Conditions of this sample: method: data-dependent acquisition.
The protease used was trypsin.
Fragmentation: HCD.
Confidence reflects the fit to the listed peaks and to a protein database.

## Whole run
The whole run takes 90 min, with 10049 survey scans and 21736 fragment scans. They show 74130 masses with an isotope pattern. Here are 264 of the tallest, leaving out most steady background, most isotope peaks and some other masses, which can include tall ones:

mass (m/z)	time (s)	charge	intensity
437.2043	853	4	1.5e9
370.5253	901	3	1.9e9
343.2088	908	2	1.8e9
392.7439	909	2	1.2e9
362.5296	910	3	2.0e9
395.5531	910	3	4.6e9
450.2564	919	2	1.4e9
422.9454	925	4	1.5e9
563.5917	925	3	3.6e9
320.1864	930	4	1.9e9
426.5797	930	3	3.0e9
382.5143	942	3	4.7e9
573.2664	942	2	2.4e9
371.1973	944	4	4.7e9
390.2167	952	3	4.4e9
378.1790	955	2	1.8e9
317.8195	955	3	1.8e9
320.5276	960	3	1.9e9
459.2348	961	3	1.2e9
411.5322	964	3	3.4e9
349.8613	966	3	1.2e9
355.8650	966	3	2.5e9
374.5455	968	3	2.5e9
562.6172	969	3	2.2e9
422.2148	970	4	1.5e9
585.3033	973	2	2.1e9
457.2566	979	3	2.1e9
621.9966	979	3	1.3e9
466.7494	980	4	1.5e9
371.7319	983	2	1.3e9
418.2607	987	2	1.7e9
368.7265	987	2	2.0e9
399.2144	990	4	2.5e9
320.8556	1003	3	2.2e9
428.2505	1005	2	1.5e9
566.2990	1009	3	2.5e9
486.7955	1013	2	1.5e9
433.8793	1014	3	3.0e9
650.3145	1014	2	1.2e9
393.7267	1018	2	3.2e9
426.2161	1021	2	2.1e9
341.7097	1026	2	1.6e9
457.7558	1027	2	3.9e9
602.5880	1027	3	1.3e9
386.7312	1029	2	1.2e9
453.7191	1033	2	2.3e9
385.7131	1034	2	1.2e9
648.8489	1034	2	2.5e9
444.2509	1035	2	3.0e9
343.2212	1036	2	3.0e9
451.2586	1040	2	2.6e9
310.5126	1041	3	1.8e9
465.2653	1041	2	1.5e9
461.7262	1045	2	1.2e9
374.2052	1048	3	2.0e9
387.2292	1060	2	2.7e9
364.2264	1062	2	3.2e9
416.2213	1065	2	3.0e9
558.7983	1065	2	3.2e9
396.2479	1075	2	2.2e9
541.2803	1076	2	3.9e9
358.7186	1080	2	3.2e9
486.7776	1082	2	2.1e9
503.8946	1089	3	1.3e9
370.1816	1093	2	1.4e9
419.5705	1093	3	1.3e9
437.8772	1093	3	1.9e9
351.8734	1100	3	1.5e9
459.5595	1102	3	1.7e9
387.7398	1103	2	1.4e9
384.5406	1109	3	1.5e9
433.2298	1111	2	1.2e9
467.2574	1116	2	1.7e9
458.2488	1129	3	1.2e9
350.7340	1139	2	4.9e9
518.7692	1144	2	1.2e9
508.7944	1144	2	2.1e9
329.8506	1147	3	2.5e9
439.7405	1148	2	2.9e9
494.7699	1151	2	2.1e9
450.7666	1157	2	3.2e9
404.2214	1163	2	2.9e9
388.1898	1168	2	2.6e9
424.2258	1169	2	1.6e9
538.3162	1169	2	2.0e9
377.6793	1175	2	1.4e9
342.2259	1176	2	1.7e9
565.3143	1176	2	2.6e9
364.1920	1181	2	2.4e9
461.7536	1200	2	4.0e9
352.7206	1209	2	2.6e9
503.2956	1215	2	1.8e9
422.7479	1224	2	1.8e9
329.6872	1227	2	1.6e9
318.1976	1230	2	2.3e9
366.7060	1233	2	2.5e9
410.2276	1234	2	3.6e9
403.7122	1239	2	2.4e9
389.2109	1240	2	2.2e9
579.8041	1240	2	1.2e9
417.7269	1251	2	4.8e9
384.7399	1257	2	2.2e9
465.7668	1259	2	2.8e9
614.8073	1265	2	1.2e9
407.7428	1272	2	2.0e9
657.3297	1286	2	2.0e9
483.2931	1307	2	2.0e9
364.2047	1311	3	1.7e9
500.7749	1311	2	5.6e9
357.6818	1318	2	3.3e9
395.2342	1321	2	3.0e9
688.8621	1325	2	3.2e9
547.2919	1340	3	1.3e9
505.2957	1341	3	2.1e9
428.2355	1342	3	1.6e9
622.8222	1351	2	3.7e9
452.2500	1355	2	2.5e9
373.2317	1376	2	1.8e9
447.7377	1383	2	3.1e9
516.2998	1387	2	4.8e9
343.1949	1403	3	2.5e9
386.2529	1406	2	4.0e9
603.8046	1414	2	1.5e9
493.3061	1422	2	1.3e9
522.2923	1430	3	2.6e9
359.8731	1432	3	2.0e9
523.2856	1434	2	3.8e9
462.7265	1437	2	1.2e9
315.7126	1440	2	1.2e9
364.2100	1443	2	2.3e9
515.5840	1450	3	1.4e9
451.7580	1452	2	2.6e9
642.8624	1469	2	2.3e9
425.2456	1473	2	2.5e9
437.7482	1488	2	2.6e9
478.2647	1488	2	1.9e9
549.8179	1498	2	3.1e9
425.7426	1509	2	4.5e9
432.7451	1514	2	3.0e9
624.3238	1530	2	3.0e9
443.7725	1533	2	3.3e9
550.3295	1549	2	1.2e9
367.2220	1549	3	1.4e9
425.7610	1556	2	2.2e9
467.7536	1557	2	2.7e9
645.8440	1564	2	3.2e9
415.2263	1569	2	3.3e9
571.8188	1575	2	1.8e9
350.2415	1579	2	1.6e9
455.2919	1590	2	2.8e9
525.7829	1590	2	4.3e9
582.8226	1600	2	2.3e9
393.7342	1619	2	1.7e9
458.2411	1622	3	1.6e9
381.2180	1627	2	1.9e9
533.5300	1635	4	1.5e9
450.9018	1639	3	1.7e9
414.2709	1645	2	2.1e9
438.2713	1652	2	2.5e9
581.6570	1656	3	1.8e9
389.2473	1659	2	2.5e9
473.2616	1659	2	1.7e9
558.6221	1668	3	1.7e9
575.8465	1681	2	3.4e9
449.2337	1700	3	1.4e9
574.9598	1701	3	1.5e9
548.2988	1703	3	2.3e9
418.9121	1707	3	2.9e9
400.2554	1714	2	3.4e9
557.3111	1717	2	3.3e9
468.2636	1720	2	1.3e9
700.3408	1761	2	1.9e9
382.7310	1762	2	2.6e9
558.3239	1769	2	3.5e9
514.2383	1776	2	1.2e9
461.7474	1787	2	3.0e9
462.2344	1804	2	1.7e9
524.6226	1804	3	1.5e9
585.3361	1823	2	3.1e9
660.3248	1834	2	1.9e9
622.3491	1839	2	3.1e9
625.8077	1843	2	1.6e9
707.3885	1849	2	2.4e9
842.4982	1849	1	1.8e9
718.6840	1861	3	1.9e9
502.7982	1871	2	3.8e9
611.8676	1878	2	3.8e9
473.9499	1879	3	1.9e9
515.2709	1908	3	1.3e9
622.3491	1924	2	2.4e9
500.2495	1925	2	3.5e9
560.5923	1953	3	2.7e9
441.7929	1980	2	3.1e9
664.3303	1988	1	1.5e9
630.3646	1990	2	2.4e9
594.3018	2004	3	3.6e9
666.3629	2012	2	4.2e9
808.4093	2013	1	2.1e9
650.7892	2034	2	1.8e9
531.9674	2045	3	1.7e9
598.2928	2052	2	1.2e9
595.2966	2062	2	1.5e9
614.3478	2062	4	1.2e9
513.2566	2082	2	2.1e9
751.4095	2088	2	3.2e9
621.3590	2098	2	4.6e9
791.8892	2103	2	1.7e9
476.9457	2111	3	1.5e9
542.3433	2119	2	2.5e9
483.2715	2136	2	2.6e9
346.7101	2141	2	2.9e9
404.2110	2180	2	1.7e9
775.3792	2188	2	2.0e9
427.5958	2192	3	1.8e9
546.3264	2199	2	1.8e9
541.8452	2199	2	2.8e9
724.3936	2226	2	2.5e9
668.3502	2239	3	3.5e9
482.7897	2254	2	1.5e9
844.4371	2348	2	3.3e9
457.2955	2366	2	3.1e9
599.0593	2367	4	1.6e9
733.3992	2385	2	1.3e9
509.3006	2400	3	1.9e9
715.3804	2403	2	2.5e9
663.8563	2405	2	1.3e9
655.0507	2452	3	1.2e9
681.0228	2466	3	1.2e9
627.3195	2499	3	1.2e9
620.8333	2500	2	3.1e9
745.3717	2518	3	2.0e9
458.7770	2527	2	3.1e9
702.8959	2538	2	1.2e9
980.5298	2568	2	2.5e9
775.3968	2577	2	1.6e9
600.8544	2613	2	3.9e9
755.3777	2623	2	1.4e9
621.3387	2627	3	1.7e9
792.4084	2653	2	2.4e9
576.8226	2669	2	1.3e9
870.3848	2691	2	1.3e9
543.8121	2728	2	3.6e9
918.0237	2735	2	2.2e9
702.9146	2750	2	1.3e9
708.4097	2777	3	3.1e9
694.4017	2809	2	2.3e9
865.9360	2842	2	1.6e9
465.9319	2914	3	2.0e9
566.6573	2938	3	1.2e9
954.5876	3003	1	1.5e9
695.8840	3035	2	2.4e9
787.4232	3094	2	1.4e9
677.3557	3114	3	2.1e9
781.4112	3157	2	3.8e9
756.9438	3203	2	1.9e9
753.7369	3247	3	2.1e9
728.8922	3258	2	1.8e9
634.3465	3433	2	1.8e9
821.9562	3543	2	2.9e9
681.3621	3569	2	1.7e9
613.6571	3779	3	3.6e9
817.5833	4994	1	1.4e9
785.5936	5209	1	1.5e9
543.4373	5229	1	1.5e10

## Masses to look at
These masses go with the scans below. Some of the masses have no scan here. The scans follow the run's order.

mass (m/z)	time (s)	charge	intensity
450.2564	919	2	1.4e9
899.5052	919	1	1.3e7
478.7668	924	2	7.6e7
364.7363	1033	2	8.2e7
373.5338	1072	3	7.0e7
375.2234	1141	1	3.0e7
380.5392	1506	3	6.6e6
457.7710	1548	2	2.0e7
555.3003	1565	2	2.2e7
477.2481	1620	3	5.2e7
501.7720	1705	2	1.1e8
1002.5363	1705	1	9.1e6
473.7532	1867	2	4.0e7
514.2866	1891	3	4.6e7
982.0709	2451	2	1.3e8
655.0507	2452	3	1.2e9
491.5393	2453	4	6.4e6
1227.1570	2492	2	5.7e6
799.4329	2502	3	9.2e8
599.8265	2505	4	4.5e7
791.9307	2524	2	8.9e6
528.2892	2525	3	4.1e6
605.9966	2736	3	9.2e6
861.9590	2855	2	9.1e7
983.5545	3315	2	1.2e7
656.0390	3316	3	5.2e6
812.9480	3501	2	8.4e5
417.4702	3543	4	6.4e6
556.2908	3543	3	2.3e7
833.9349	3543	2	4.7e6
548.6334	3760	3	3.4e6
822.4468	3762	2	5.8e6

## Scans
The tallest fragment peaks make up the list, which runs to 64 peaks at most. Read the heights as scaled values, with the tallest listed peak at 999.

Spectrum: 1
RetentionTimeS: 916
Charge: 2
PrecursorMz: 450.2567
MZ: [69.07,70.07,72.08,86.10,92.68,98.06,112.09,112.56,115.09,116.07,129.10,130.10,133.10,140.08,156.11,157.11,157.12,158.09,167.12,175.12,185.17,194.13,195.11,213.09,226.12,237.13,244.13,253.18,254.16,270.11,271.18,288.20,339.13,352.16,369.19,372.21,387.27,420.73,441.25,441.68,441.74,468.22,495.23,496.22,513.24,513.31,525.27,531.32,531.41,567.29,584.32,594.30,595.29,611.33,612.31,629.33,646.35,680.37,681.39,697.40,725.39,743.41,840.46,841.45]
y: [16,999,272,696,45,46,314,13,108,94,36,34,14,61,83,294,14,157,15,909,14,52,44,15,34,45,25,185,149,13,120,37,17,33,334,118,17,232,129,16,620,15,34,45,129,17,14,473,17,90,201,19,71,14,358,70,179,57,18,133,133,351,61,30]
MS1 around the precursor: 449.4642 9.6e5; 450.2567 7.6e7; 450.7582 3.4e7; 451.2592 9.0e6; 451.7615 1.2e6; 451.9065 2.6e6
Assigned peaks:
175.12,y1+ +R
288.20,y2+ +I
387.27,y3+ +V
531.32,y5+ +GS
646.35,y6+ +D
743.41,y7+ +P
372.21,y7++
254.16,b2+ +RP
369.19,b3+ +D
513.24,b5+ +GS
612.31,b6+ +V
725.39,b7+ +I
157.11,y1-H2O+
158.09,y1-NH3+
271.18,y2-NH3+
513.31,y5-H2O+
629.33,y6-NH3+
237.13,b2-NH3+
352.16,b3-NH3+
495.23,b5-H2O+
496.22,b5-NH3+
594.30,b6-H2O+
595.29,b6-NH3+
584.32,a6+
697.40,a7+
441.25,precursor-H2O++
441.74,precursor-NH3++
213.09,int(PD)
226.12,int(GSV-H2O)
244.13,int(GSV)
270.11,int(PDG)
70.07,immonium P
72.08,immonium V
86.10,immonium L/I
112.09,immonium R-NH3
Top hit: RPDGSVIR (0.99)

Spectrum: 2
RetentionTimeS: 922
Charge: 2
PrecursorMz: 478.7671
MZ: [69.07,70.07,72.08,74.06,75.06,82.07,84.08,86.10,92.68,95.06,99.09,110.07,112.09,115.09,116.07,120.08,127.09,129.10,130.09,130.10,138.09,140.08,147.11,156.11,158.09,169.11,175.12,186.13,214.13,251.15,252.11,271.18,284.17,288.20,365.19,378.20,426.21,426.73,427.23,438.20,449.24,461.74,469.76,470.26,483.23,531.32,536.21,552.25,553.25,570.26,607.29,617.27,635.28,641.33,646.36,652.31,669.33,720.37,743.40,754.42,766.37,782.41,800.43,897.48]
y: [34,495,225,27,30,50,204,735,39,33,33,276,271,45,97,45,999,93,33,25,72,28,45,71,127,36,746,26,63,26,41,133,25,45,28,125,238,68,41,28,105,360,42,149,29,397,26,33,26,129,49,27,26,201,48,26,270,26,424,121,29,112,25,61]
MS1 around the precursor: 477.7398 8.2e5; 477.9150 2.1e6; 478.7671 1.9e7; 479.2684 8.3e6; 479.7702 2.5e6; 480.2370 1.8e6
Relative to scan 1, the neutral mass is about 57.02 Da heavier. The peaks in common include that scan's y1+, y2+, y5+, y6+ and y7+. Moved by the same mass: that scan's b3+ to 426.21, b5+ to 570.26, b6+ to 669.33, b7+ to 782.41.
Assigned peaks:
175.12,y1+ +R
288.20,y2+ +I
531.32,y5+ +GSV
646.36,y6+ +D
743.40,y7+ +P
214.13,b1+ +(+57.02)-R
426.21,b3+ +PD
483.23,b4+ +G
570.26,b5+ +S
669.33,b6+ +V
782.41,b7+ +I
158.09,y1-NH3+
271.18,y2-NH3+
552.25,b5-H2O+
186.13,a1+
641.33,a6+
754.42,a7+
469.76,precursor-H2O++
470.26,precursor-NH3++
70.07,immonium P
72.08,immonium V
86.10,immonium L/I
112.09,immonium R-NH3
Top hit: (+57.02)-RPDGSVIR (0.85)

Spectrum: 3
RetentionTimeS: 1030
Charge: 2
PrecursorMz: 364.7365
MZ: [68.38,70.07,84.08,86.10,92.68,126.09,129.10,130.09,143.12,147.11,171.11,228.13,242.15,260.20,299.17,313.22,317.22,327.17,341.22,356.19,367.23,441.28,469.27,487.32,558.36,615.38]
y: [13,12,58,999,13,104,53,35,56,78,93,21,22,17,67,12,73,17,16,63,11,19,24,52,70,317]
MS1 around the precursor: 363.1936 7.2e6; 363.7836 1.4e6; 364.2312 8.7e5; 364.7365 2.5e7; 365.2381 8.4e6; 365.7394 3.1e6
Assigned peaks:
147.11,y1+ +K
260.20,y2+ +I
317.22,y3+ +G
487.32,y4+ +K(+42.01)
558.36,y5+ +A
615.38,y6+ +G
171.11,b2+ +LG
242.15,b3+ +A
469.27,b5+ +K(+42.01)G
129.10,y1-H2O+
130.09,y1-NH3+
143.12,a2+
441.28,a5+
228.13,int(K(+42.01)G)
299.17,int(GAK(+42.01))
341.22,int(K(+42.01)GI)
356.19,int(GAK(+42.01)G)
84.08,immonium K-NH3
86.10,immonium L/I
126.09,immonium K(ac)-NH3
Top hit: LGAK(+42.01)GIK (0.70); else IGAK(+42.01)GIK (0.20)
Leucine and isoleucine cannot be told apart here.

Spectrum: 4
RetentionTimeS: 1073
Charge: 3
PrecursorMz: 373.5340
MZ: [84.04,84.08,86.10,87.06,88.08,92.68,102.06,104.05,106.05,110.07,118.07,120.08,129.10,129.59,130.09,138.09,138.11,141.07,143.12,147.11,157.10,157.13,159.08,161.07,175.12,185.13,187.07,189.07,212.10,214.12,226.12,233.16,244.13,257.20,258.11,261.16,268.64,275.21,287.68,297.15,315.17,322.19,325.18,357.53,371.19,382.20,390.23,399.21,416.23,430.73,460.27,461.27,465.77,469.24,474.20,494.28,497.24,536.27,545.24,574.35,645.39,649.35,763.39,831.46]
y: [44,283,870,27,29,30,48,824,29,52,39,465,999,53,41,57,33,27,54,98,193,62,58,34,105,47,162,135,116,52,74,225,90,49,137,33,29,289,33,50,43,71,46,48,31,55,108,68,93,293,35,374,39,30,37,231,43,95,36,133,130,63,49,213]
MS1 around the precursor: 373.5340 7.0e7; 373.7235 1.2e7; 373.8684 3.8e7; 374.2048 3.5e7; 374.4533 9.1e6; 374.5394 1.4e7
Assigned peaks:
147.11,y1+ +K
275.21,y2+ +K
138.11,y2++
390.23,y3+ +D
461.27,y4+ +A
574.35,y5+ +I
287.68,y5++
645.39,y6+ +A
831.46,y8+ +GE
416.23,y8++
465.77,y9++ +V
494.28,y10++ +G
189.07,b2+ +MG
474.20,b5+ +VGE
545.24,b6+ +A
129.10,y1-H2O+
130.09,y1-NH3+
257.20,y2-H2O+
129.59,y2-NH3++
161.07,a2+
157.10,int(GV)
157.13,int(AI-CO)
159.08,int(GE-CO)
185.13,int(AI)
187.07,int(GE)
214.12,int(GVG)
244.13,int(DK)
258.11,int(GEA)
315.17,int(ADK)
371.19,int(GEAI)
84.04,immonium E-H2O
84.08,immonium K-NH3
86.10,immonium L/I
102.06,immonium E
104.05,immonium M
Top hit: MGVGEAIADKK (0.99)

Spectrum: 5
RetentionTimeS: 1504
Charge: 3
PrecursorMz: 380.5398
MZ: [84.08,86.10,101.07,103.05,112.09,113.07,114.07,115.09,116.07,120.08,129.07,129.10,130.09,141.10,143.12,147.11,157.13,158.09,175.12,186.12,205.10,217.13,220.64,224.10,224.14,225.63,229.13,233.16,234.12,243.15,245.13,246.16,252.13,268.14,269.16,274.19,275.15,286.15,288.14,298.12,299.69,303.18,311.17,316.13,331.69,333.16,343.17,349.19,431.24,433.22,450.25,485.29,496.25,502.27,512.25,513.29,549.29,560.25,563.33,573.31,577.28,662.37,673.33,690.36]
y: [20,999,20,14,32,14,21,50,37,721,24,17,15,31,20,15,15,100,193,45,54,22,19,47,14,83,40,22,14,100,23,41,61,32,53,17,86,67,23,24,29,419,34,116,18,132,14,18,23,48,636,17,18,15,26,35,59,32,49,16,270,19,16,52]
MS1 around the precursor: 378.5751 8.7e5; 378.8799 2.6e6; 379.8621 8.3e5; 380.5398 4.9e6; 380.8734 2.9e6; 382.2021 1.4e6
Assigned peaks:
175.12,y1+ +R
246.16,y2+ +A
303.18,y3+ +G
450.25,y4+ +F
225.63,y4++
563.33,y5+ +I
333.16,b2+ +(+57.02)-M(+15.99)K
577.28,b4+ +PF
690.36,b5+ +I
158.09,y1-NH3+
229.13,y2-NH3+
286.15,y3-NH3+
433.22,y4-NH3+
269.16,b2-CH4SO+
316.13,b2-NH3+
560.25,b4-NH3+
549.29,a4+
662.37,a5+
101.07,int(GA-CO)
129.07,int(GA)
205.10,int(FG)
217.13,int(PF-CO)
245.13,int(PF)
84.08,immonium K-NH3
86.10,immonium L/I
112.09,immonium R-NH3
120.08,immonium F
Top hit: (+57.02)-M(+15.99)KPFIFGAR (0.40); else M(+15.99)K(+57.02)PFIFGAR (0.35)
Same sequence; the site is what is uncertain.

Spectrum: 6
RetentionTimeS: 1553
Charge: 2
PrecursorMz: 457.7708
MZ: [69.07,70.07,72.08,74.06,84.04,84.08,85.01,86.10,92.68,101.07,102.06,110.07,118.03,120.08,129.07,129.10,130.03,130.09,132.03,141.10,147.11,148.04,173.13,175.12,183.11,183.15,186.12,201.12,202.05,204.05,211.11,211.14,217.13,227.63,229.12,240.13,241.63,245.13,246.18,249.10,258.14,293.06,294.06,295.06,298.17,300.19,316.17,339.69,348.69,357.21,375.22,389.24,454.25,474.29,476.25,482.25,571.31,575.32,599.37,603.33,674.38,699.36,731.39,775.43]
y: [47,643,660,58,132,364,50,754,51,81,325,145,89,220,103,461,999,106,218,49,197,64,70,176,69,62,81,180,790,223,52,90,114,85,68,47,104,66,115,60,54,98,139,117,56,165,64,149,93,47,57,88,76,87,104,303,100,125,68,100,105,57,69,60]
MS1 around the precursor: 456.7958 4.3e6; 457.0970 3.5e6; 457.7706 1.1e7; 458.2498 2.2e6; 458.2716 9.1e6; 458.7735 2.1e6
Assigned peaks: none made
Top hit: none found

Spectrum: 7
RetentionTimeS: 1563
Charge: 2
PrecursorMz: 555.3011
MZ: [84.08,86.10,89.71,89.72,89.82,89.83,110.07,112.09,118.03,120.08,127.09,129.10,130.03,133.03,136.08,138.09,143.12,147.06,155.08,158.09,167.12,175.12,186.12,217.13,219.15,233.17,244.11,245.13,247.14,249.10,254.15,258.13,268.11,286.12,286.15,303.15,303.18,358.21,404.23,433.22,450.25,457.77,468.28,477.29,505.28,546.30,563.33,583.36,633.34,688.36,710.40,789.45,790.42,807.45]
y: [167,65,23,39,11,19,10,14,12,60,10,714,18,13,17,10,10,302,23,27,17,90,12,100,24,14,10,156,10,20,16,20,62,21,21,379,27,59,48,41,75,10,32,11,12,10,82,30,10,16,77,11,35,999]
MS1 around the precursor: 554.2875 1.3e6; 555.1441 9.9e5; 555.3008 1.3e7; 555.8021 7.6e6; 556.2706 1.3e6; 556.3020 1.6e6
Assigned peaks:
175.12,y1+ +R
303.18,y3+ +GA
450.25,y4+ +F
563.33,y5+ +I
710.40,y6+ +F
807.45,y7+ +P
404.23,y7++
468.28,y8++ +K
303.15,b2+ +(+43.01)-MK
158.09,y1-NH3+
286.15,y3-NH3+
433.22,y4-NH3+
790.42,y7-NH3+
286.12,b2-NH3+
147.06,a1+
217.13,int(PF-CO)
245.13,int(PF)
358.21,int(PFI)
505.28,int(PFIF)
633.34,int(PFIFGA)
84.08,immonium K-NH3
86.10,immonium L/I
112.09,immonium R-NH3
120.08,immonium F
Top hit: (+43.01)-MKPFIFGAR (0.75); else MK(+43.01)PFIFGAR (0.10)
Same sequence; the site is what is uncertain.

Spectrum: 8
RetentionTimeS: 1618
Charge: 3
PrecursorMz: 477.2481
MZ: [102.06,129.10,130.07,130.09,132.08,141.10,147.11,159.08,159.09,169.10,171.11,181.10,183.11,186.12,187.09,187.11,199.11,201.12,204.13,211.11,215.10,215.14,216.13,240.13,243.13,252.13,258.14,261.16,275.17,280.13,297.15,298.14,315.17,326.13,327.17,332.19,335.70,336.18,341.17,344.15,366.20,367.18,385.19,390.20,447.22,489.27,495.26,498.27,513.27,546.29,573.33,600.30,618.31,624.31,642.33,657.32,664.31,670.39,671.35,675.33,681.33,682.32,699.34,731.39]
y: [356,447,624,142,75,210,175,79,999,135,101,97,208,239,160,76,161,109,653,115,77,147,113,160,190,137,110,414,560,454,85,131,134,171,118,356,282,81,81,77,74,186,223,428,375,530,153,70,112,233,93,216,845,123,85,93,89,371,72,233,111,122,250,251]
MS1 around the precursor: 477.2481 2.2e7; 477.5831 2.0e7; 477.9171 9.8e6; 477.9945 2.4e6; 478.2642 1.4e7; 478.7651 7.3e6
Assigned peaks:
147.11,y1+ +K
204.13,y2+ +G
275.17,y3+ +A
390.20,y4+ +D
489.27,y5+ +V
618.31,y6+ +E
731.39,y7+ +L
366.20,y7++
315.17,b2+ +(+57.02)-EK
513.27,b4+ +PT
699.34,b5+ +W
129.10,y1-H2O+
130.09,y1-NH3+
186.12,y2-H2O+
187.11,y2-NH3+
258.14,y3-NH3+
187.09,y4-NH3++
600.30,y6-H2O+
297.15,b2-H2O+
298.14,b2-NH3+
495.26,b4-H2O+
681.33,b5-H2O+
682.32,b5-NH3+
341.17,b5-H2O++
159.08,a1+
671.35,a5+
171.11,int(PT-CO)
181.10,int(PT-H2O)
199.11,int(PT)
215.10,int(VD)
215.14,int(LE-CO)
243.13,int(LE)
326.13,int(EVD-H2O)
344.15,int(EVD)
367.18,int(PTW-H2O)
385.19,int(PTW)
498.27,int(PTWL)
102.06,immonium E
159.09,immonium W
Top hit: (+57.02)-EKPTWLEVDAGK (0.50); else EK(+57.02)PTWLEVDAGK (0.15); else E(+57.02)KPTWLEVDAGK (0.10)
Same sequence; the site is what is uncertain.

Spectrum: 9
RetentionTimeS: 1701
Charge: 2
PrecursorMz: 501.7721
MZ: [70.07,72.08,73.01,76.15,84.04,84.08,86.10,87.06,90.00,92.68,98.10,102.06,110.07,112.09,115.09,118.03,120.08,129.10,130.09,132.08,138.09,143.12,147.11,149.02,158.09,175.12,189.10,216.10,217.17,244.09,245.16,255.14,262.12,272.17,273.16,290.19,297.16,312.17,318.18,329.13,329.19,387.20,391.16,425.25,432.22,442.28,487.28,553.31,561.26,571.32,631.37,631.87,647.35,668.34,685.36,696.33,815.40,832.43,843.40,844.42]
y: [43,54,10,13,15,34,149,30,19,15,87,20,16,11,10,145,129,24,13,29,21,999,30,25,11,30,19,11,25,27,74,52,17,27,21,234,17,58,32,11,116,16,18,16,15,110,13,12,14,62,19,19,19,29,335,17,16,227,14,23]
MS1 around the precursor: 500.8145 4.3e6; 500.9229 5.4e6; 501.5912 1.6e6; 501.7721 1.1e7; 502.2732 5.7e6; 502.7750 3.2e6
Assigned peaks:
175.12,y1+ +R
272.17,y2+ +P
329.19,y3+ +G
442.28,y4+ +L
571.32,y5+ +E
685.36,y6+ +N
832.43,y7+ +F
318.18,b2+ +(+57.02)-LF
432.22,b3+ +N
561.26,b4+ +E
158.09,y1-NH3+
255.14,y2-NH3+
312.17,y3-NH3+
425.25,y4-NH3+
553.31,y5-H2O+
668.34,y6-NH3+
815.40,y7-NH3+
143.12,a1+
290.19,a2+
216.10,int(NE-CO)
244.09,int(NE)
262.12,int(FN)
391.16,int(FNE)
70.07,immonium P
84.04,immonium E-H2O
86.10,immonium L/I
87.06,immonium N
102.06,immonium E
112.09,immonium R-NH3
120.08,immonium F
Top hit: (+57.02)-LFNELGPR (0.90)

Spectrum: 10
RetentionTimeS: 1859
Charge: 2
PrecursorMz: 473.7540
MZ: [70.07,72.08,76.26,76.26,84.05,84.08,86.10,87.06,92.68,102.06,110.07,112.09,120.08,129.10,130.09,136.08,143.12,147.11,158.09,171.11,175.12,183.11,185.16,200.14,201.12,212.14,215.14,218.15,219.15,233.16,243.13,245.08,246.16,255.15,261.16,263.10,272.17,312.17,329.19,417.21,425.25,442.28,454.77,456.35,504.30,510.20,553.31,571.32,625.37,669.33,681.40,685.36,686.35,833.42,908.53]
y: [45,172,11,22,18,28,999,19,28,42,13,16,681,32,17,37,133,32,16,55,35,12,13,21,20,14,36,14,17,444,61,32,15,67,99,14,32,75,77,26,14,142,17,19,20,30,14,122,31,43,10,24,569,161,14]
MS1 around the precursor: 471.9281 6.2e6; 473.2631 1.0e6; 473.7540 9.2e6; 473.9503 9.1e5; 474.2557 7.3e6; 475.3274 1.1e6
Relative to scan 9, the neutral mass is about 56.04 Da lighter. Recurring here: scan 9's y1+, y2+, y3+, y4+ and y5+.
Assigned peaks:
175.12,y1+ +R
272.17,y2+ +P
329.19,y3+ +G
442.28,y4+ +L
571.32,y5+ +E
686.35,y6+ +N(+0.98)
833.42,y7+ +F
417.21,y7++
261.16,b2+ +LF
158.09,y1-NH3+
255.15,y2-NH3+
312.17,y3-NH3+
425.25,y4-NH3+
553.31,y5-H2O+
233.16,a2+
143.12,int(LG-CO)
171.11,int(LG)
215.14,int(EL-CO)
243.13,int(EL)
245.08,int(N(+0.98)E)
263.10,int(FN(+0.98))
70.07,immonium P
84.05,immonium E-H2O
86.10,immonium L/I
102.06,immonium E
112.09,immonium R-NH3
120.08,immonium F
Top hit: LFN(+0.98)ELGPR (0.99)

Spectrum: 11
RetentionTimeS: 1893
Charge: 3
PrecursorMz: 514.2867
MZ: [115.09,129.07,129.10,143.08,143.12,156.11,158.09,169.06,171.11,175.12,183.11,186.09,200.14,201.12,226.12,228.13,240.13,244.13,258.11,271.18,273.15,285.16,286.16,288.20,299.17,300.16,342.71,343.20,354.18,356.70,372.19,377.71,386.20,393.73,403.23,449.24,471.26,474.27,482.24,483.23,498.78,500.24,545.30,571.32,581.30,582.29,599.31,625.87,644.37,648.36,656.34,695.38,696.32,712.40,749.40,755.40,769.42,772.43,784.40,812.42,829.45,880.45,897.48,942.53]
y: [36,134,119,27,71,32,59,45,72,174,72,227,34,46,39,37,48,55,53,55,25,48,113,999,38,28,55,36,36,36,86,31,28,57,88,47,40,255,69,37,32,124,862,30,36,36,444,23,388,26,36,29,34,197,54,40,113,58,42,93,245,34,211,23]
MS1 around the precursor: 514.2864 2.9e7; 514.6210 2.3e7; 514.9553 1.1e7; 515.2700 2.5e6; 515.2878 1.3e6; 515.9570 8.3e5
Assigned peaks:
175.12,y1+ +R
288.20,y2+ +L
403.23,y3+ +D
474.27,y4+ +A
545.30,y5+ +A
273.15,y5++
644.37,y6+ +V
772.43,y7+ +Q
829.45,y8+ +G
942.53,y9+ +I
129.07,b2+ +GA
372.19,b4+ +DK
500.24,b5+ +Q
599.31,b6+ +V
300.16,b6++
712.40,b7+ +I
356.70,b7++
769.42,b8+ +G
897.48,b9+ +Q
449.24,b9++
498.78,b10++ +V
158.09,y1-NH3+
271.18,y2-NH3+
386.20,y3-NH3+
755.40,y7-NH3+
377.71,y7-H2O++
812.42,y8-NH3+
354.18,b4-H2O+
482.24,b5-H2O+
581.30,b6-H2O+
582.29,b6-NH3+
695.38,b7-NH3+
880.45,b9-NH3+
571.32,a6+
115.09,int(AA-CO)
143.08,int(AA)
143.12,int(IG-CO)
171.11,int(IG)
186.09,int(GQ)
200.14,int(QV-CO)
228.13,int(QV)
244.13,int(DK)
258.11,int(AAD)
285.16,int(GQV)
299.17,int(IGQ)
471.26,int(DKQV)
Top hit: GADKQVIGQVAADLR (0.99)

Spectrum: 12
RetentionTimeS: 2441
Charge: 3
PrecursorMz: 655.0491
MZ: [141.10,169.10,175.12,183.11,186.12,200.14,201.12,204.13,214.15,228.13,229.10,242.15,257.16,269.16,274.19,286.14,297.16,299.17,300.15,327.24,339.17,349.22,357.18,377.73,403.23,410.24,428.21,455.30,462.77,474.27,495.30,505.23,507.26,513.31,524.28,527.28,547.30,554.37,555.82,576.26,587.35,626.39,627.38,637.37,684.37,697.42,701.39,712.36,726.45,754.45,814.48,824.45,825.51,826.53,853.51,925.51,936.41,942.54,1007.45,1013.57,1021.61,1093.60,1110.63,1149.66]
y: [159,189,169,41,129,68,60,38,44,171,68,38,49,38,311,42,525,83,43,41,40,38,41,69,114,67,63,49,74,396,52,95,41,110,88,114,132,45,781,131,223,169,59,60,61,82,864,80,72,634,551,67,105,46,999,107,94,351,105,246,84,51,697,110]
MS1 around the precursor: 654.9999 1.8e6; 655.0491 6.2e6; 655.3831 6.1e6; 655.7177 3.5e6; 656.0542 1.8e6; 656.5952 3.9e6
Assigned peaks:
175.12,y1+ +R
274.19,y2+ +V
403.23,y3+ +E
474.27,y4+ +A
587.35,y5+ +I
701.39,y6+ +N
814.48,y7+ +I
942.54,y8+ +Q
1013.57,y9+ +A
1110.63,y10+ +P
555.82,y10++
327.24,b3+ +KVV
513.31,b5+ +AD
626.39,b6+ +I
697.42,b7+ +A
349.22,b7++
754.45,b8+ +G
377.73,b8++
853.51,b9+ +V
1021.61,b11+ +PA
1149.66,b12+ +Q
257.16,y2-NH3+
684.37,y6-NH3+
925.51,y8-NH3+
462.77,y8-H2O++
1093.60,y10-NH3+
547.30,y10-NH3++
495.30,b5-H2O+
726.45,a8+
141.10,int(PA-CO)
169.10,int(PA)
200.14,int(IN-CO)
214.15,int(QI-CO)
228.13,int(IN)
242.15,int(QI)
286.14,int(VAD)
297.16,int(PAQ)
299.17,int(NIA)
357.18,int(DIAG)
410.24,int(PAQI)
428.21,int(NIAE)
524.28,int(PAQIN)
637.37,int(PAQINI)
Top hit: KVVADIAGVPAQINIAEVR (0.99)

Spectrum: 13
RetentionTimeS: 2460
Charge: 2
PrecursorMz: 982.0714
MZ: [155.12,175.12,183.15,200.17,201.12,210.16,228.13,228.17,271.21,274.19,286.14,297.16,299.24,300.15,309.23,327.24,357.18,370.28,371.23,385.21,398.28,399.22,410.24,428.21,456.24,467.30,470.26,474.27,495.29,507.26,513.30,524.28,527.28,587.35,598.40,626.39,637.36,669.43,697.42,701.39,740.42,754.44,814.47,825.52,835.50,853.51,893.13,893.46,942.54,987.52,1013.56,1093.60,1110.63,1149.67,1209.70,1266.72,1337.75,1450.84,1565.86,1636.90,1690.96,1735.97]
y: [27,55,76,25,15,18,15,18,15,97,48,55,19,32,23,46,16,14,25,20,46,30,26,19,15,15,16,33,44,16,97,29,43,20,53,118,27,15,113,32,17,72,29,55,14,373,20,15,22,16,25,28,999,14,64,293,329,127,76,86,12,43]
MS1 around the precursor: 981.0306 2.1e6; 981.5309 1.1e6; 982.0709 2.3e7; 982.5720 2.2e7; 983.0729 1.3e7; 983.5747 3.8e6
Same neutral mass as scan 12, in a different charge state and at about the same time. Recurring here: scan 12's y2+, y4+, y5+, y6+, y7+, y8+, y9+ and y10+.
Assigned peaks:
175.12,y1+ +R
274.19,y2+ +V
474.27,y4+ +AE
587.35,y5+ +I
701.39,y6+ +N
814.47,y7+ +I
942.54,y8+ +Q
1013.56,y9+ +A
1110.63,y10+ +P
1209.70,y11+ +V
1266.72,y12+ +G
1337.75,y13+ +A
1450.84,y14+ +I
1565.86,y15+ +D
1636.90,y16+ +A
1735.97,y17+ +V
228.17,b2+ +KV
327.24,b3+ +V
398.28,b4+ +A
513.30,b5+ +D
626.39,b6+ +I
697.42,b7+ +A
754.44,b8+ +G
853.51,b9+ +V
1149.67,b12+ +PAQ
1093.60,y10-NH3+
210.16,b2-H2O+
309.23,b3-H2O+
495.29,b5-H2O+
835.50,b9-H2O+
200.17,a2+
299.24,a3+
370.28,a4+
598.40,a6+
669.43,a7+
825.52,a9+
228.13,int(IN)
286.14,int(VAD)
297.16,int(PAQ)
300.15,int(ADI)
357.18,int(DIAG)
385.21,int(VVAD)
399.22,int(VADI)
410.24,int(PAQI)
428.21,int(NIAE)
524.28,int(PAQIN)
637.36,int(PAQINI)
Top hit: KVVADIAGVPAQINIAEVR (0.99)

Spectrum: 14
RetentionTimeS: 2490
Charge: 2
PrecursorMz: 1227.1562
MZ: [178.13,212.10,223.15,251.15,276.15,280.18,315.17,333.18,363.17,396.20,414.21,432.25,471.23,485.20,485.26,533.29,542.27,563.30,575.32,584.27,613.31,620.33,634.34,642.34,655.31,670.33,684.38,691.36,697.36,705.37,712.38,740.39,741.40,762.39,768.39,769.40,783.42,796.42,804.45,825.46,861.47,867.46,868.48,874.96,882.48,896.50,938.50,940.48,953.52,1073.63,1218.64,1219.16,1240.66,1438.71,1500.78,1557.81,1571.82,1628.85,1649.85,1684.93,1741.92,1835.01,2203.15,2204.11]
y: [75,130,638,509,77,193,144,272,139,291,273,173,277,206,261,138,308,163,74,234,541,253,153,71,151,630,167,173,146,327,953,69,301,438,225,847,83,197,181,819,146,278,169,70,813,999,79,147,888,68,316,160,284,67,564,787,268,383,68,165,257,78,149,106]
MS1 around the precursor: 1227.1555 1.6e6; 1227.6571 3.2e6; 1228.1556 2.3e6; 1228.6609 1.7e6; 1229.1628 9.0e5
Assigned peaks:
333.18,y2+ +E(+57.02)K
432.25,y3+ +V
533.29,y4+ +T
620.33,y5+ +S
691.36,y6+ +A
762.39,y7+ +A
861.47,y8+ +V
1073.63,y10+ +VL
1557.81,y15+
1628.85,y16+ +A
1741.92,y17+ +I
2203.15,y21+
251.15,b2+ +HI
414.21,b3+ +Y
613.31,b5+ +AQ
712.38,b6+ +V
825.46,b7+ +I
896.50,b8+ +A
740.39,b14++
315.17,y2-H2O+
396.20,b3-H2O+
223.15,a2+
684.38,a6+
1218.64,precursor-NH3++
212.10,int(PN)
363.17,int(YAQ)
485.20,int(PNGSE)
584.27,int(PNGSEV)
Top hit: HIYAQVIAPNGSEVLVAASTVE(+57.02)K (0.70)

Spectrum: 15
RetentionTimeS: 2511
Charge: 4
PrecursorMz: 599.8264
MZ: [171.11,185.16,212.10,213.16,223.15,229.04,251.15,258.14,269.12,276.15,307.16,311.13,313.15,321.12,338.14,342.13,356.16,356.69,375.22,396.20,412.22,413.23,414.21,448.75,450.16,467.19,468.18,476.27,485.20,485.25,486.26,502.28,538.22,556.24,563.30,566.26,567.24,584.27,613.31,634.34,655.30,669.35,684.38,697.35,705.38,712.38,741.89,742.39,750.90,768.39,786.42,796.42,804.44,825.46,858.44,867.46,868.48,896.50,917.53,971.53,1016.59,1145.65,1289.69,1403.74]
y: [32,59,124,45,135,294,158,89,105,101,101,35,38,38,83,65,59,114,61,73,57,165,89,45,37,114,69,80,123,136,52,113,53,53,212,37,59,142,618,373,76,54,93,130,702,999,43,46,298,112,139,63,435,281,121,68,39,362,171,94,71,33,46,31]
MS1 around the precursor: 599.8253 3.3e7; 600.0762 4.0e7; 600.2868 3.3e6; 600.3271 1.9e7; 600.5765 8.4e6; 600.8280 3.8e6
Assigned peaks:
276.15,y2+ +EK
375.22,y3+ +V
476.27,y4+ +T
563.30,y5+ +S
634.34,y6+ +A
705.38,y7+ +A
804.44,y8+ +V
917.53,y9+ +L
1016.59,y10+ +V
1145.65,y11+ +E
1289.69,y13+ +GS
1403.74,y14+ +N
750.90,y15++ +P
786.42,y16++ +A
251.15,b2+ +HI
414.21,b3+ +Y
485.25,b4+ +A
613.31,b5+ +Q
307.16,b5++
712.38,b6+ +V
356.69,b6++
825.46,b7+ +I
413.23,b7++
896.50,b8+ +A
448.75,b8++
258.14,y2-H2O+
741.89,y15-H2O++
396.20,b3-H2O+
223.15,a2+
684.38,a6+
171.11,int(VA)
185.16,int(VI-CO)
212.10,int(PN)
213.16,int(VI)
269.12,int(PNG)
356.16,int(PNGS)
485.20,int(PNGSE)
584.27,int(PNGSEV)
742.39,y15-H2O++ M+1
Top hit: HIYAQVIAPNGSEVLVAASTVEK (0.99)

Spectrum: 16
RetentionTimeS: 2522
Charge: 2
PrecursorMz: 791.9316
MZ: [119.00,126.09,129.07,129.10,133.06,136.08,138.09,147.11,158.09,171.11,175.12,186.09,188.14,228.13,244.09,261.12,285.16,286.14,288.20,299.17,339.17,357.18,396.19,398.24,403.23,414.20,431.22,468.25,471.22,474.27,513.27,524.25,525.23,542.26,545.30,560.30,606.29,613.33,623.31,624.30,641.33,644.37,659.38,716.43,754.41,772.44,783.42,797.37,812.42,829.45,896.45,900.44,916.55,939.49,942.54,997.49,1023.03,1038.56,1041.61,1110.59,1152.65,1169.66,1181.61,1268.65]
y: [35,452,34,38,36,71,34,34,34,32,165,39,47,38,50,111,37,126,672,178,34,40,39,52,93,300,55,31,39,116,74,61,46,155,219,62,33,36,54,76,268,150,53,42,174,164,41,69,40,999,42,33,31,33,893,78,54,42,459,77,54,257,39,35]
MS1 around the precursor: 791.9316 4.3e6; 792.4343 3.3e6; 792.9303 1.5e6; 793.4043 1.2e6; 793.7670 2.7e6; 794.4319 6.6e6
Compared with scan 11, the neutral mass is about 42.01 Da heavier. Shared peaks include that scan's y1+, y2+, y3+, y4+, y5+, y6+, y8+ and y9+. Moved by the same mass: scan 11's b4+ to 414.20, b5+ to 542.26, b6+ to 641.33, b7+ to 754.41, b9+ to 939.49.
Assigned peaks:
175.12,y1+ +R
288.20,y2+ +L
403.23,y3+ +D
474.27,y4+ +A
545.30,y5+ +A
644.37,y6+ +V
829.45,y8+ +GQ
942.54,y9+ +I
1041.61,y10+ +V
1169.66,y11+ +Q
129.07,b2+ +GA
244.09,b3+ +D
414.20,b4+ +K(+42.01)
542.26,b5+ +Q
641.33,b6+ +V
754.41,b7+ +I
939.49,b9+ +GQ
1038.56,b10+ +V
158.09,y1-NH3+
812.42,y8-NH3+
396.19,b4-H2O+
524.25,b5-H2O+
525.23,b5-NH3+
623.31,b6-H2O+
624.30,b6-NH3+
613.33,a6+
783.42,precursor-NH3++
171.11,int(IG)
186.09,int(GQ)
228.13,int(QV)
285.16,int(GQV)
286.14,int(DK(+42.01))
299.17,int(K(+42.01)Q)
357.18,int(ADK(+42.01))
398.24,int(K(+42.01)QV)
513.27,int(DK(+42.01)QV)
126.09,immonium K(ac)-NH3
Top hit: GADK(+42.01)QVIGQVAADLR (0.90)

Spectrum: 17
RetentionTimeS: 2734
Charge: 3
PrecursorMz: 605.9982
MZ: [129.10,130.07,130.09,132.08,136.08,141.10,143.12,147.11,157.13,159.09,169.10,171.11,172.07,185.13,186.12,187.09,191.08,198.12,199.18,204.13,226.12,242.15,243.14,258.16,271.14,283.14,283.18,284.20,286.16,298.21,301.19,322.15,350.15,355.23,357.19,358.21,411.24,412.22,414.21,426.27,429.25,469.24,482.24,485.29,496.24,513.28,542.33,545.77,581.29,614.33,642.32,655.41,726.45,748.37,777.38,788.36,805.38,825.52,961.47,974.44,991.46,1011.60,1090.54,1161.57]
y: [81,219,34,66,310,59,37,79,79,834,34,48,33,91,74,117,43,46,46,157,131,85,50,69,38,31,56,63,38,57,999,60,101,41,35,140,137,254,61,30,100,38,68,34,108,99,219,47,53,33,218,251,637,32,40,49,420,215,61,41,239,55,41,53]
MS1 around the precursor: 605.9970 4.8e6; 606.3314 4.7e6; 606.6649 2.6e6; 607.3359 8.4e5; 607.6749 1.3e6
Assigned peaks:
147.11,y1+ +K
204.13,y2+ +G
301.19,y3+ +P
429.25,y4+ +Q
542.33,y5+ +I
655.41,y6+ +L
726.45,y7+ +A
825.52,y8+ +V
1011.60,y9+ +W
243.14,b2+ +GK(+57.02)
414.21,b4+ +GN
513.28,b5+ +V
642.32,b6+ +E
805.38,b7+ +Y
991.46,b8+ +W
496.24,b8++
1090.54,b9+ +V
545.77,b9++
1161.57,b10+ +A
581.29,b10++
129.10,y1-H2O+
130.09,y1-NH3+
186.12,y2-H2O+
283.18,y3-H2O+
411.24,y4-H2O+
412.22,y4-NH3+
226.12,b2-NH3+
283.14,b3-NH3+
788.36,b7-NH3+
974.44,b8-NH3+
614.33,a6+
143.12,int(VA-CO)
157.13,int(AL-CO)
171.11,int(VA)
172.07,int(GN)
185.13,int(AL)
242.15,int(IQ)
258.16,int(WV-CO)
271.14,int(GNV)
284.20,int(VAL)
286.16,int(WV)
298.21,int(ALI)
322.15,int(YW-CO)
350.15,int(YW)
355.23,int(LIQ)
357.19,int(WVA)
426.27,int(ALIQ)
136.08,immonium Y
159.09,immonium W
Top hit: GK(+57.02)GNVEYWVALIQPGK (0.50); else (+57.02)-GKGNVEYWVALIQPGK (0.25)
Same sequence; the site is what is uncertain.

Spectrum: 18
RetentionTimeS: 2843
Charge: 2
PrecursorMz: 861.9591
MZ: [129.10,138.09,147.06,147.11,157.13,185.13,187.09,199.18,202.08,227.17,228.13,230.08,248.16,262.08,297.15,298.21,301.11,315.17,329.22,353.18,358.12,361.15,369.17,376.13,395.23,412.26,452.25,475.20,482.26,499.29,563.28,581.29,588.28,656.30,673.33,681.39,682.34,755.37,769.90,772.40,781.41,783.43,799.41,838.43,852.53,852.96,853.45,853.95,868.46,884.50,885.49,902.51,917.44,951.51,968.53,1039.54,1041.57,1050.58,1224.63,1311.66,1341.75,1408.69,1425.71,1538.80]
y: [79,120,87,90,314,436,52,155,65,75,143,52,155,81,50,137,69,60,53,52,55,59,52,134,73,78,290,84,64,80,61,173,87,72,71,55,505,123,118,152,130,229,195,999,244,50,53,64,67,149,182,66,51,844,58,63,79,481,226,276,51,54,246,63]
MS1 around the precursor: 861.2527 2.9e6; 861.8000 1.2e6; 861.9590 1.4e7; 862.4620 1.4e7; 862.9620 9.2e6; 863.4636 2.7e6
Assigned peaks:
147.11,y1+ +K
248.16,y2+ +T
395.23,y3+ +F
452.25,y4+ +G
581.29,y5+ +E
682.34,y6+ +T
781.41,y7+ +V
838.43,y8+ +G
1224.63,y11+ +M(+57.02)VV
1311.66,y12+ +S
1425.71,y13+ +N
1538.80,y14+ +L
769.90,y14++
185.13,b2+ +AL
298.21,b3+ +L
412.26,b4+ +N
499.29,b5+ +S
885.49,b8+ +M(+57.02)VV
129.10,y1-H2O+
563.28,y5-H2O+
1408.69,y13-NH3+
482.26,b5-NH3+
868.46,b8-NH3+
157.13,a2+
852.96,precursor-H2O++
853.45,precursor-NH3++
199.18,int(LL-CO)
202.08,int(NS)
227.17,int(LL)
228.13,int(LN)
297.15,int(LNS-H2O)
315.17,int(LNS)
853.95,precursor-NH3++ M+1
Top hit: ALLNSM(+57.02)VVGVTEGFTK (0.70)

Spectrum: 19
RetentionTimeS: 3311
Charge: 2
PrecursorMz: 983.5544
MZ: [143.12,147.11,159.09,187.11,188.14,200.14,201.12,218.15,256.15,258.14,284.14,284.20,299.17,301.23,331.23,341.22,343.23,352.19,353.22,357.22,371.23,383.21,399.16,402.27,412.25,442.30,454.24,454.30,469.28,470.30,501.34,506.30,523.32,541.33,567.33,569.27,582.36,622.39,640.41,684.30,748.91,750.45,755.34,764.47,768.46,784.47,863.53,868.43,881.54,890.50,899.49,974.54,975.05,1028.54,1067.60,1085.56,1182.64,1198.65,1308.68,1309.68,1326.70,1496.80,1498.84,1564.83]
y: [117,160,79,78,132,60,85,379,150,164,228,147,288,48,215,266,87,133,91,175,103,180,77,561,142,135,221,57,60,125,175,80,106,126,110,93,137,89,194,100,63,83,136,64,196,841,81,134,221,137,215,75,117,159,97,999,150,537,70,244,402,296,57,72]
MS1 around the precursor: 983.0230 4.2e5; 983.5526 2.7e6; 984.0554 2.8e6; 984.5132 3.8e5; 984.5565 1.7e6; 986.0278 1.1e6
Assigned peaks:
147.11,y1+ +K
218.15,y2+ +A
331.23,y3+ +I
402.27,y4+ +A
501.34,y5+ +V
784.47,y7+ +PW
899.49,y8+ +D
1028.54,y9+ +E
1085.56,y10+ +G
1198.65,y11+ +L
1326.70,y12+ +Q
1496.80,y13+ +K(+42.01)
748.91,y13++
890.50,y16++ +LGL
187.11,b2+ +VS
357.22,b4+ +LG
470.30,b5+ +L
640.41,b6+ +K(+42.01)
768.46,b7+ +Q
881.54,b8+ +L
1067.60,b10+ +GE
1182.64,b11+ +D
1564.83,b14+ +PWV
200.14,y2-H2O+
201.12,y2-NH3+
1308.68,y12-H2O+
1309.68,y12-NH3+
622.39,b6-H2O+
750.45,b7-H2O+
863.53,b8-H2O+
442.30,a5+
974.54,precursor-H2O++
975.05,precursor-NH3++
256.15,int(PW-CO)
258.14,int(SLG)
284.14,int(PW)
284.20,int(LK(+42.01))
299.17,int(K(+42.01)Q)
341.22,int(GLK(+42.01))
371.23,int(SLGL)
383.21,int(PWV)
412.25,int(LK(+42.01)Q)
454.24,int(PWVA)
454.30,int(LGLK(+42.01))
469.28,int(GLK(+42.01)Q)
567.33,int(PWVAI)
143.12,immonium K(ac)
159.09,immonium W
Top hit: VSLGLK(+42.01)QLGEDPWVAIAK (0.90)

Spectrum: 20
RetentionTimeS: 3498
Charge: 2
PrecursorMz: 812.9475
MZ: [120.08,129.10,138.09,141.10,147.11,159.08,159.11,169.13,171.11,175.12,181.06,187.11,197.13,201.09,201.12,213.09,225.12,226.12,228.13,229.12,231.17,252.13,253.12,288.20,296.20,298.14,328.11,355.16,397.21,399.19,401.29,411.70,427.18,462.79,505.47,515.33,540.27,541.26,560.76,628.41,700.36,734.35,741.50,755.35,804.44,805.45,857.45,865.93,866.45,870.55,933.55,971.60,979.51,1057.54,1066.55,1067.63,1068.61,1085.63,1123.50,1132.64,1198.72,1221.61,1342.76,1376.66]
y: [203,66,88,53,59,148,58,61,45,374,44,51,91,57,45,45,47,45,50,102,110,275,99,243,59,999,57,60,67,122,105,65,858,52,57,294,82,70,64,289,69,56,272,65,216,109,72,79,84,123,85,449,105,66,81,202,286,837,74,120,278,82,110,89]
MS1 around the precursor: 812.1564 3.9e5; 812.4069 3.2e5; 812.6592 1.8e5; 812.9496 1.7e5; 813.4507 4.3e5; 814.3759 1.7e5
Assigned peaks:
175.12,y1+ +R
288.20,y2+ +L
401.29,y3+ +L
515.33,y4+ +N
628.41,y5+ +L
741.50,y6+ +L
870.55,y7+ +E
971.60,y8+ +T
1085.63,y9+ +N
1198.72,y10+ +L
187.11,b2+ +SV
298.14,b3+ +E(-18.01)
427.18,b4+ +E
540.27,b5+ +L
755.35,b7+ +NT
1067.63,y9-H2O+
1068.61,y9-NH3+
159.11,a2+
399.19,a4+
804.44,precursor-NH3++
228.13,int(LN)
Top hit: SVE(-18.01)ELNTELLNLLR (0.80)

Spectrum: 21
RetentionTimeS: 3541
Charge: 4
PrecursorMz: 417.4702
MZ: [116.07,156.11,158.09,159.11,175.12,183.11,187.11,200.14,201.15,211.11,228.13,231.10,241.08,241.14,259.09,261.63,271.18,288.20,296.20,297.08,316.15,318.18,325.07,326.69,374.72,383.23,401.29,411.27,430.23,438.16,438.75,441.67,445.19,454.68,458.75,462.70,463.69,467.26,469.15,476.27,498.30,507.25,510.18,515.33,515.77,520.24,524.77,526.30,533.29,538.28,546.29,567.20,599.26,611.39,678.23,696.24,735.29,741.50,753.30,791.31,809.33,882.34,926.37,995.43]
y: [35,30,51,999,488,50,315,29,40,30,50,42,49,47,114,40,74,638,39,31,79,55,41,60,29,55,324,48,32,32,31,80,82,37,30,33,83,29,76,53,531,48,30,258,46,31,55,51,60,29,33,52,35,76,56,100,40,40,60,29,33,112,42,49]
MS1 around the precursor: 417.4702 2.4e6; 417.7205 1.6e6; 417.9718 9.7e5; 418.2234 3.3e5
Assigned peaks:
175.12,y1+ +R
288.20,y2+ +L
401.29,y3+ +L
201.15,y3++
515.33,y4+ +N
741.50,y6+ +LL
187.11,b2+ +SV
316.15,b3+ +E
445.19,b4+ +E
926.37,b8+
158.09,y1-NH3+
271.18,y2-NH3+
498.30,y4-NH3+
611.39,y5-NH3+
438.75,y7-H2O++
546.29,y9-H2O++
159.11,a2+
200.14,int(LN-CO)
228.13,int(LN)
231.10,int(EE-CO)
241.08,int(EE-H2O)
259.09,int(EE)
Top hit: SVEELNTELLNLLR with an aluminium ion in place of three protons (+23.958 Da) (unlocalised) (0.90)

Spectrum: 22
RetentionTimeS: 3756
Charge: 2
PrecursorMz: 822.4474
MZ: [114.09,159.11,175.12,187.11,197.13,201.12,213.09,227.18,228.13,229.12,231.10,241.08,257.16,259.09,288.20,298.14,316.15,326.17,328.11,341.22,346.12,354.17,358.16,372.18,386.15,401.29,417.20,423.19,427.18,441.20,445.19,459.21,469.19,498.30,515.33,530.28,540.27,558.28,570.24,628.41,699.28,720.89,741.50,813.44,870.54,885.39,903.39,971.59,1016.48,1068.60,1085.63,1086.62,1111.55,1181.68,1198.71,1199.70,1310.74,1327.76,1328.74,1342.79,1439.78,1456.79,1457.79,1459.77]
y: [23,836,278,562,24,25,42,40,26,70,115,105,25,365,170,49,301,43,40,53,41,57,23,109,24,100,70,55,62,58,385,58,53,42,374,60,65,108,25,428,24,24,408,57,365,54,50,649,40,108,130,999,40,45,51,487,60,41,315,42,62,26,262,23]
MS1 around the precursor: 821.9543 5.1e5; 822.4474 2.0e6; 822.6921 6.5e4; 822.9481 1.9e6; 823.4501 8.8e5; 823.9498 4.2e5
Relative to scan 21, this peptide measures about 22.97 Da lighter. Shared peaks include that scan's b2+, b3+, b4+, y1+, y2+, y3+, y4+ and y6+. Moved by the same mass: that scan's b8+ to 903.39.
Assigned peaks:
175.12,y1+ +R
288.20,y2+ +L
401.29,y3+ +L
515.33,y4+ +N
628.41,y5+ +L
741.50,y6+ +L
870.54,y7+ +E
971.59,y8+ +T
1086.62,y9+ +N(+0.98)
1199.70,y10+ +L
1328.74,y11+ +E
1457.79,y12+ +E
187.11,b2+ +SV
316.15,b3+ +E
445.19,b4+ +E
558.28,b5+ +L
903.39,b8+ +N(+0.98)TE
1016.48,b9+ +L
498.30,y4-NH3+
1068.60,y9-H2O+
1181.68,y10-H2O+
1310.74,y11-H2O+
1439.78,y12-H2O+
298.14,b3-H2O+
427.18,b4-H2O+
540.27,b5-H2O+
885.39,b8-H2O+
1111.55,b10-H2O+
159.11,a2+
417.20,a4+
530.28,a5+
813.44,precursor-H2O++
201.12,int(VE-CO)
213.09,int(TE-H2O)
227.18,int(LL)
228.13,int(LN)
229.12,int(VE)
231.10,int(TE)
241.08,int(EE-H2O)
259.09,int(EE)
328.11,int(N(+0.98)TE-H2O)
341.22,int(LLN)
346.12,int(N(+0.98)TE)
354.17,int(EEL-H2O)
358.16,int(VEE)
372.18,int(EEL)
459.21,int(ELN(+0.98)T)
Top hit: SVEELN(+0.98)TELLNLLR (0.99)

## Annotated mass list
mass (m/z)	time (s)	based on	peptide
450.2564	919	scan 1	RPDGSVIR
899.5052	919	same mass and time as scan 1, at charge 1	RPDGSVIR
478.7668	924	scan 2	(+57.02)-RPDGSVIR
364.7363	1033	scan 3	LGAK(+42.01)GIK (I or L uncertain)
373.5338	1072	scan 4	MGVGEAIADKK
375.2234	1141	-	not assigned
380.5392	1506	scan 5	(+57.02)-M(+15.99)KPFIFGAR (only a guess)
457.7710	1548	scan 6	not assigned
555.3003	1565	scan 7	(+43.01)-MKPFIFGAR (site uncertain)
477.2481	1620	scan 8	(+57.02)-EKPTWLEVDAGK (only a guess)
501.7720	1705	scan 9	(+57.02)-LFNELGPR
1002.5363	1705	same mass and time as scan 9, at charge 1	(+57.02)-LFNELGPR
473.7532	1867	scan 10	LFN(+0.98)ELGPR
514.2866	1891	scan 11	GADKQVIGQVAADLR
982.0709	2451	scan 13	KVVADIAGVPAQINIAEVR
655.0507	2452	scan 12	KVVADIAGVPAQINIAEVR
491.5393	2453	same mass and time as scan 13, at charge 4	KVVADIAGVPAQINIAEVR
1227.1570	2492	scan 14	HIYAQVIAPNGSEVLVAASTVE(+57.02)K (uncertain)
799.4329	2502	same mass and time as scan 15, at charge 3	HIYAQVIAPNGSEVLVAASTVEK
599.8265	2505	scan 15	HIYAQVIAPNGSEVLVAASTVEK
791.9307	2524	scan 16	GADK(+42.01)QVIGQVAADLR
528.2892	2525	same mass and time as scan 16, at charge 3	GADK(+42.01)QVIGQVAADLR
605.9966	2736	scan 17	GK(+57.02)GNVEYWVALIQPGK (only a guess)
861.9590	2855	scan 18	ALLNSM(+57.02)VVGVTEGFTK (uncertain)
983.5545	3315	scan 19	VSLGLK(+42.01)QLGEDPWVAIAK
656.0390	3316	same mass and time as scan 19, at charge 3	VSLGLK(+42.01)QLGEDPWVAIAK
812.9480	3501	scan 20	SVE(-18.01)ELNTELLNLLR (uncertain)
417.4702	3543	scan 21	SVEELNTELLNLLR and an aluminium ion in place of three protons (+23.958 Da), position not fixed by the fragments
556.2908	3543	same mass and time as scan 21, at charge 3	SVEELNTELLNLLR, carrying an aluminium ion in place of three protons (+23.958 Da) at an undetermined site
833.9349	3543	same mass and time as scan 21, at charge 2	SVEELNTELLNLLR with an aluminium ion in place of three protons (+23.958 Da) (unlocalised)
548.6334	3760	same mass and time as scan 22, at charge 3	SVEELN(+0.98)TELLNLLR
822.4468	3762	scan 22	SVEELN(+0.98)TELLNLLR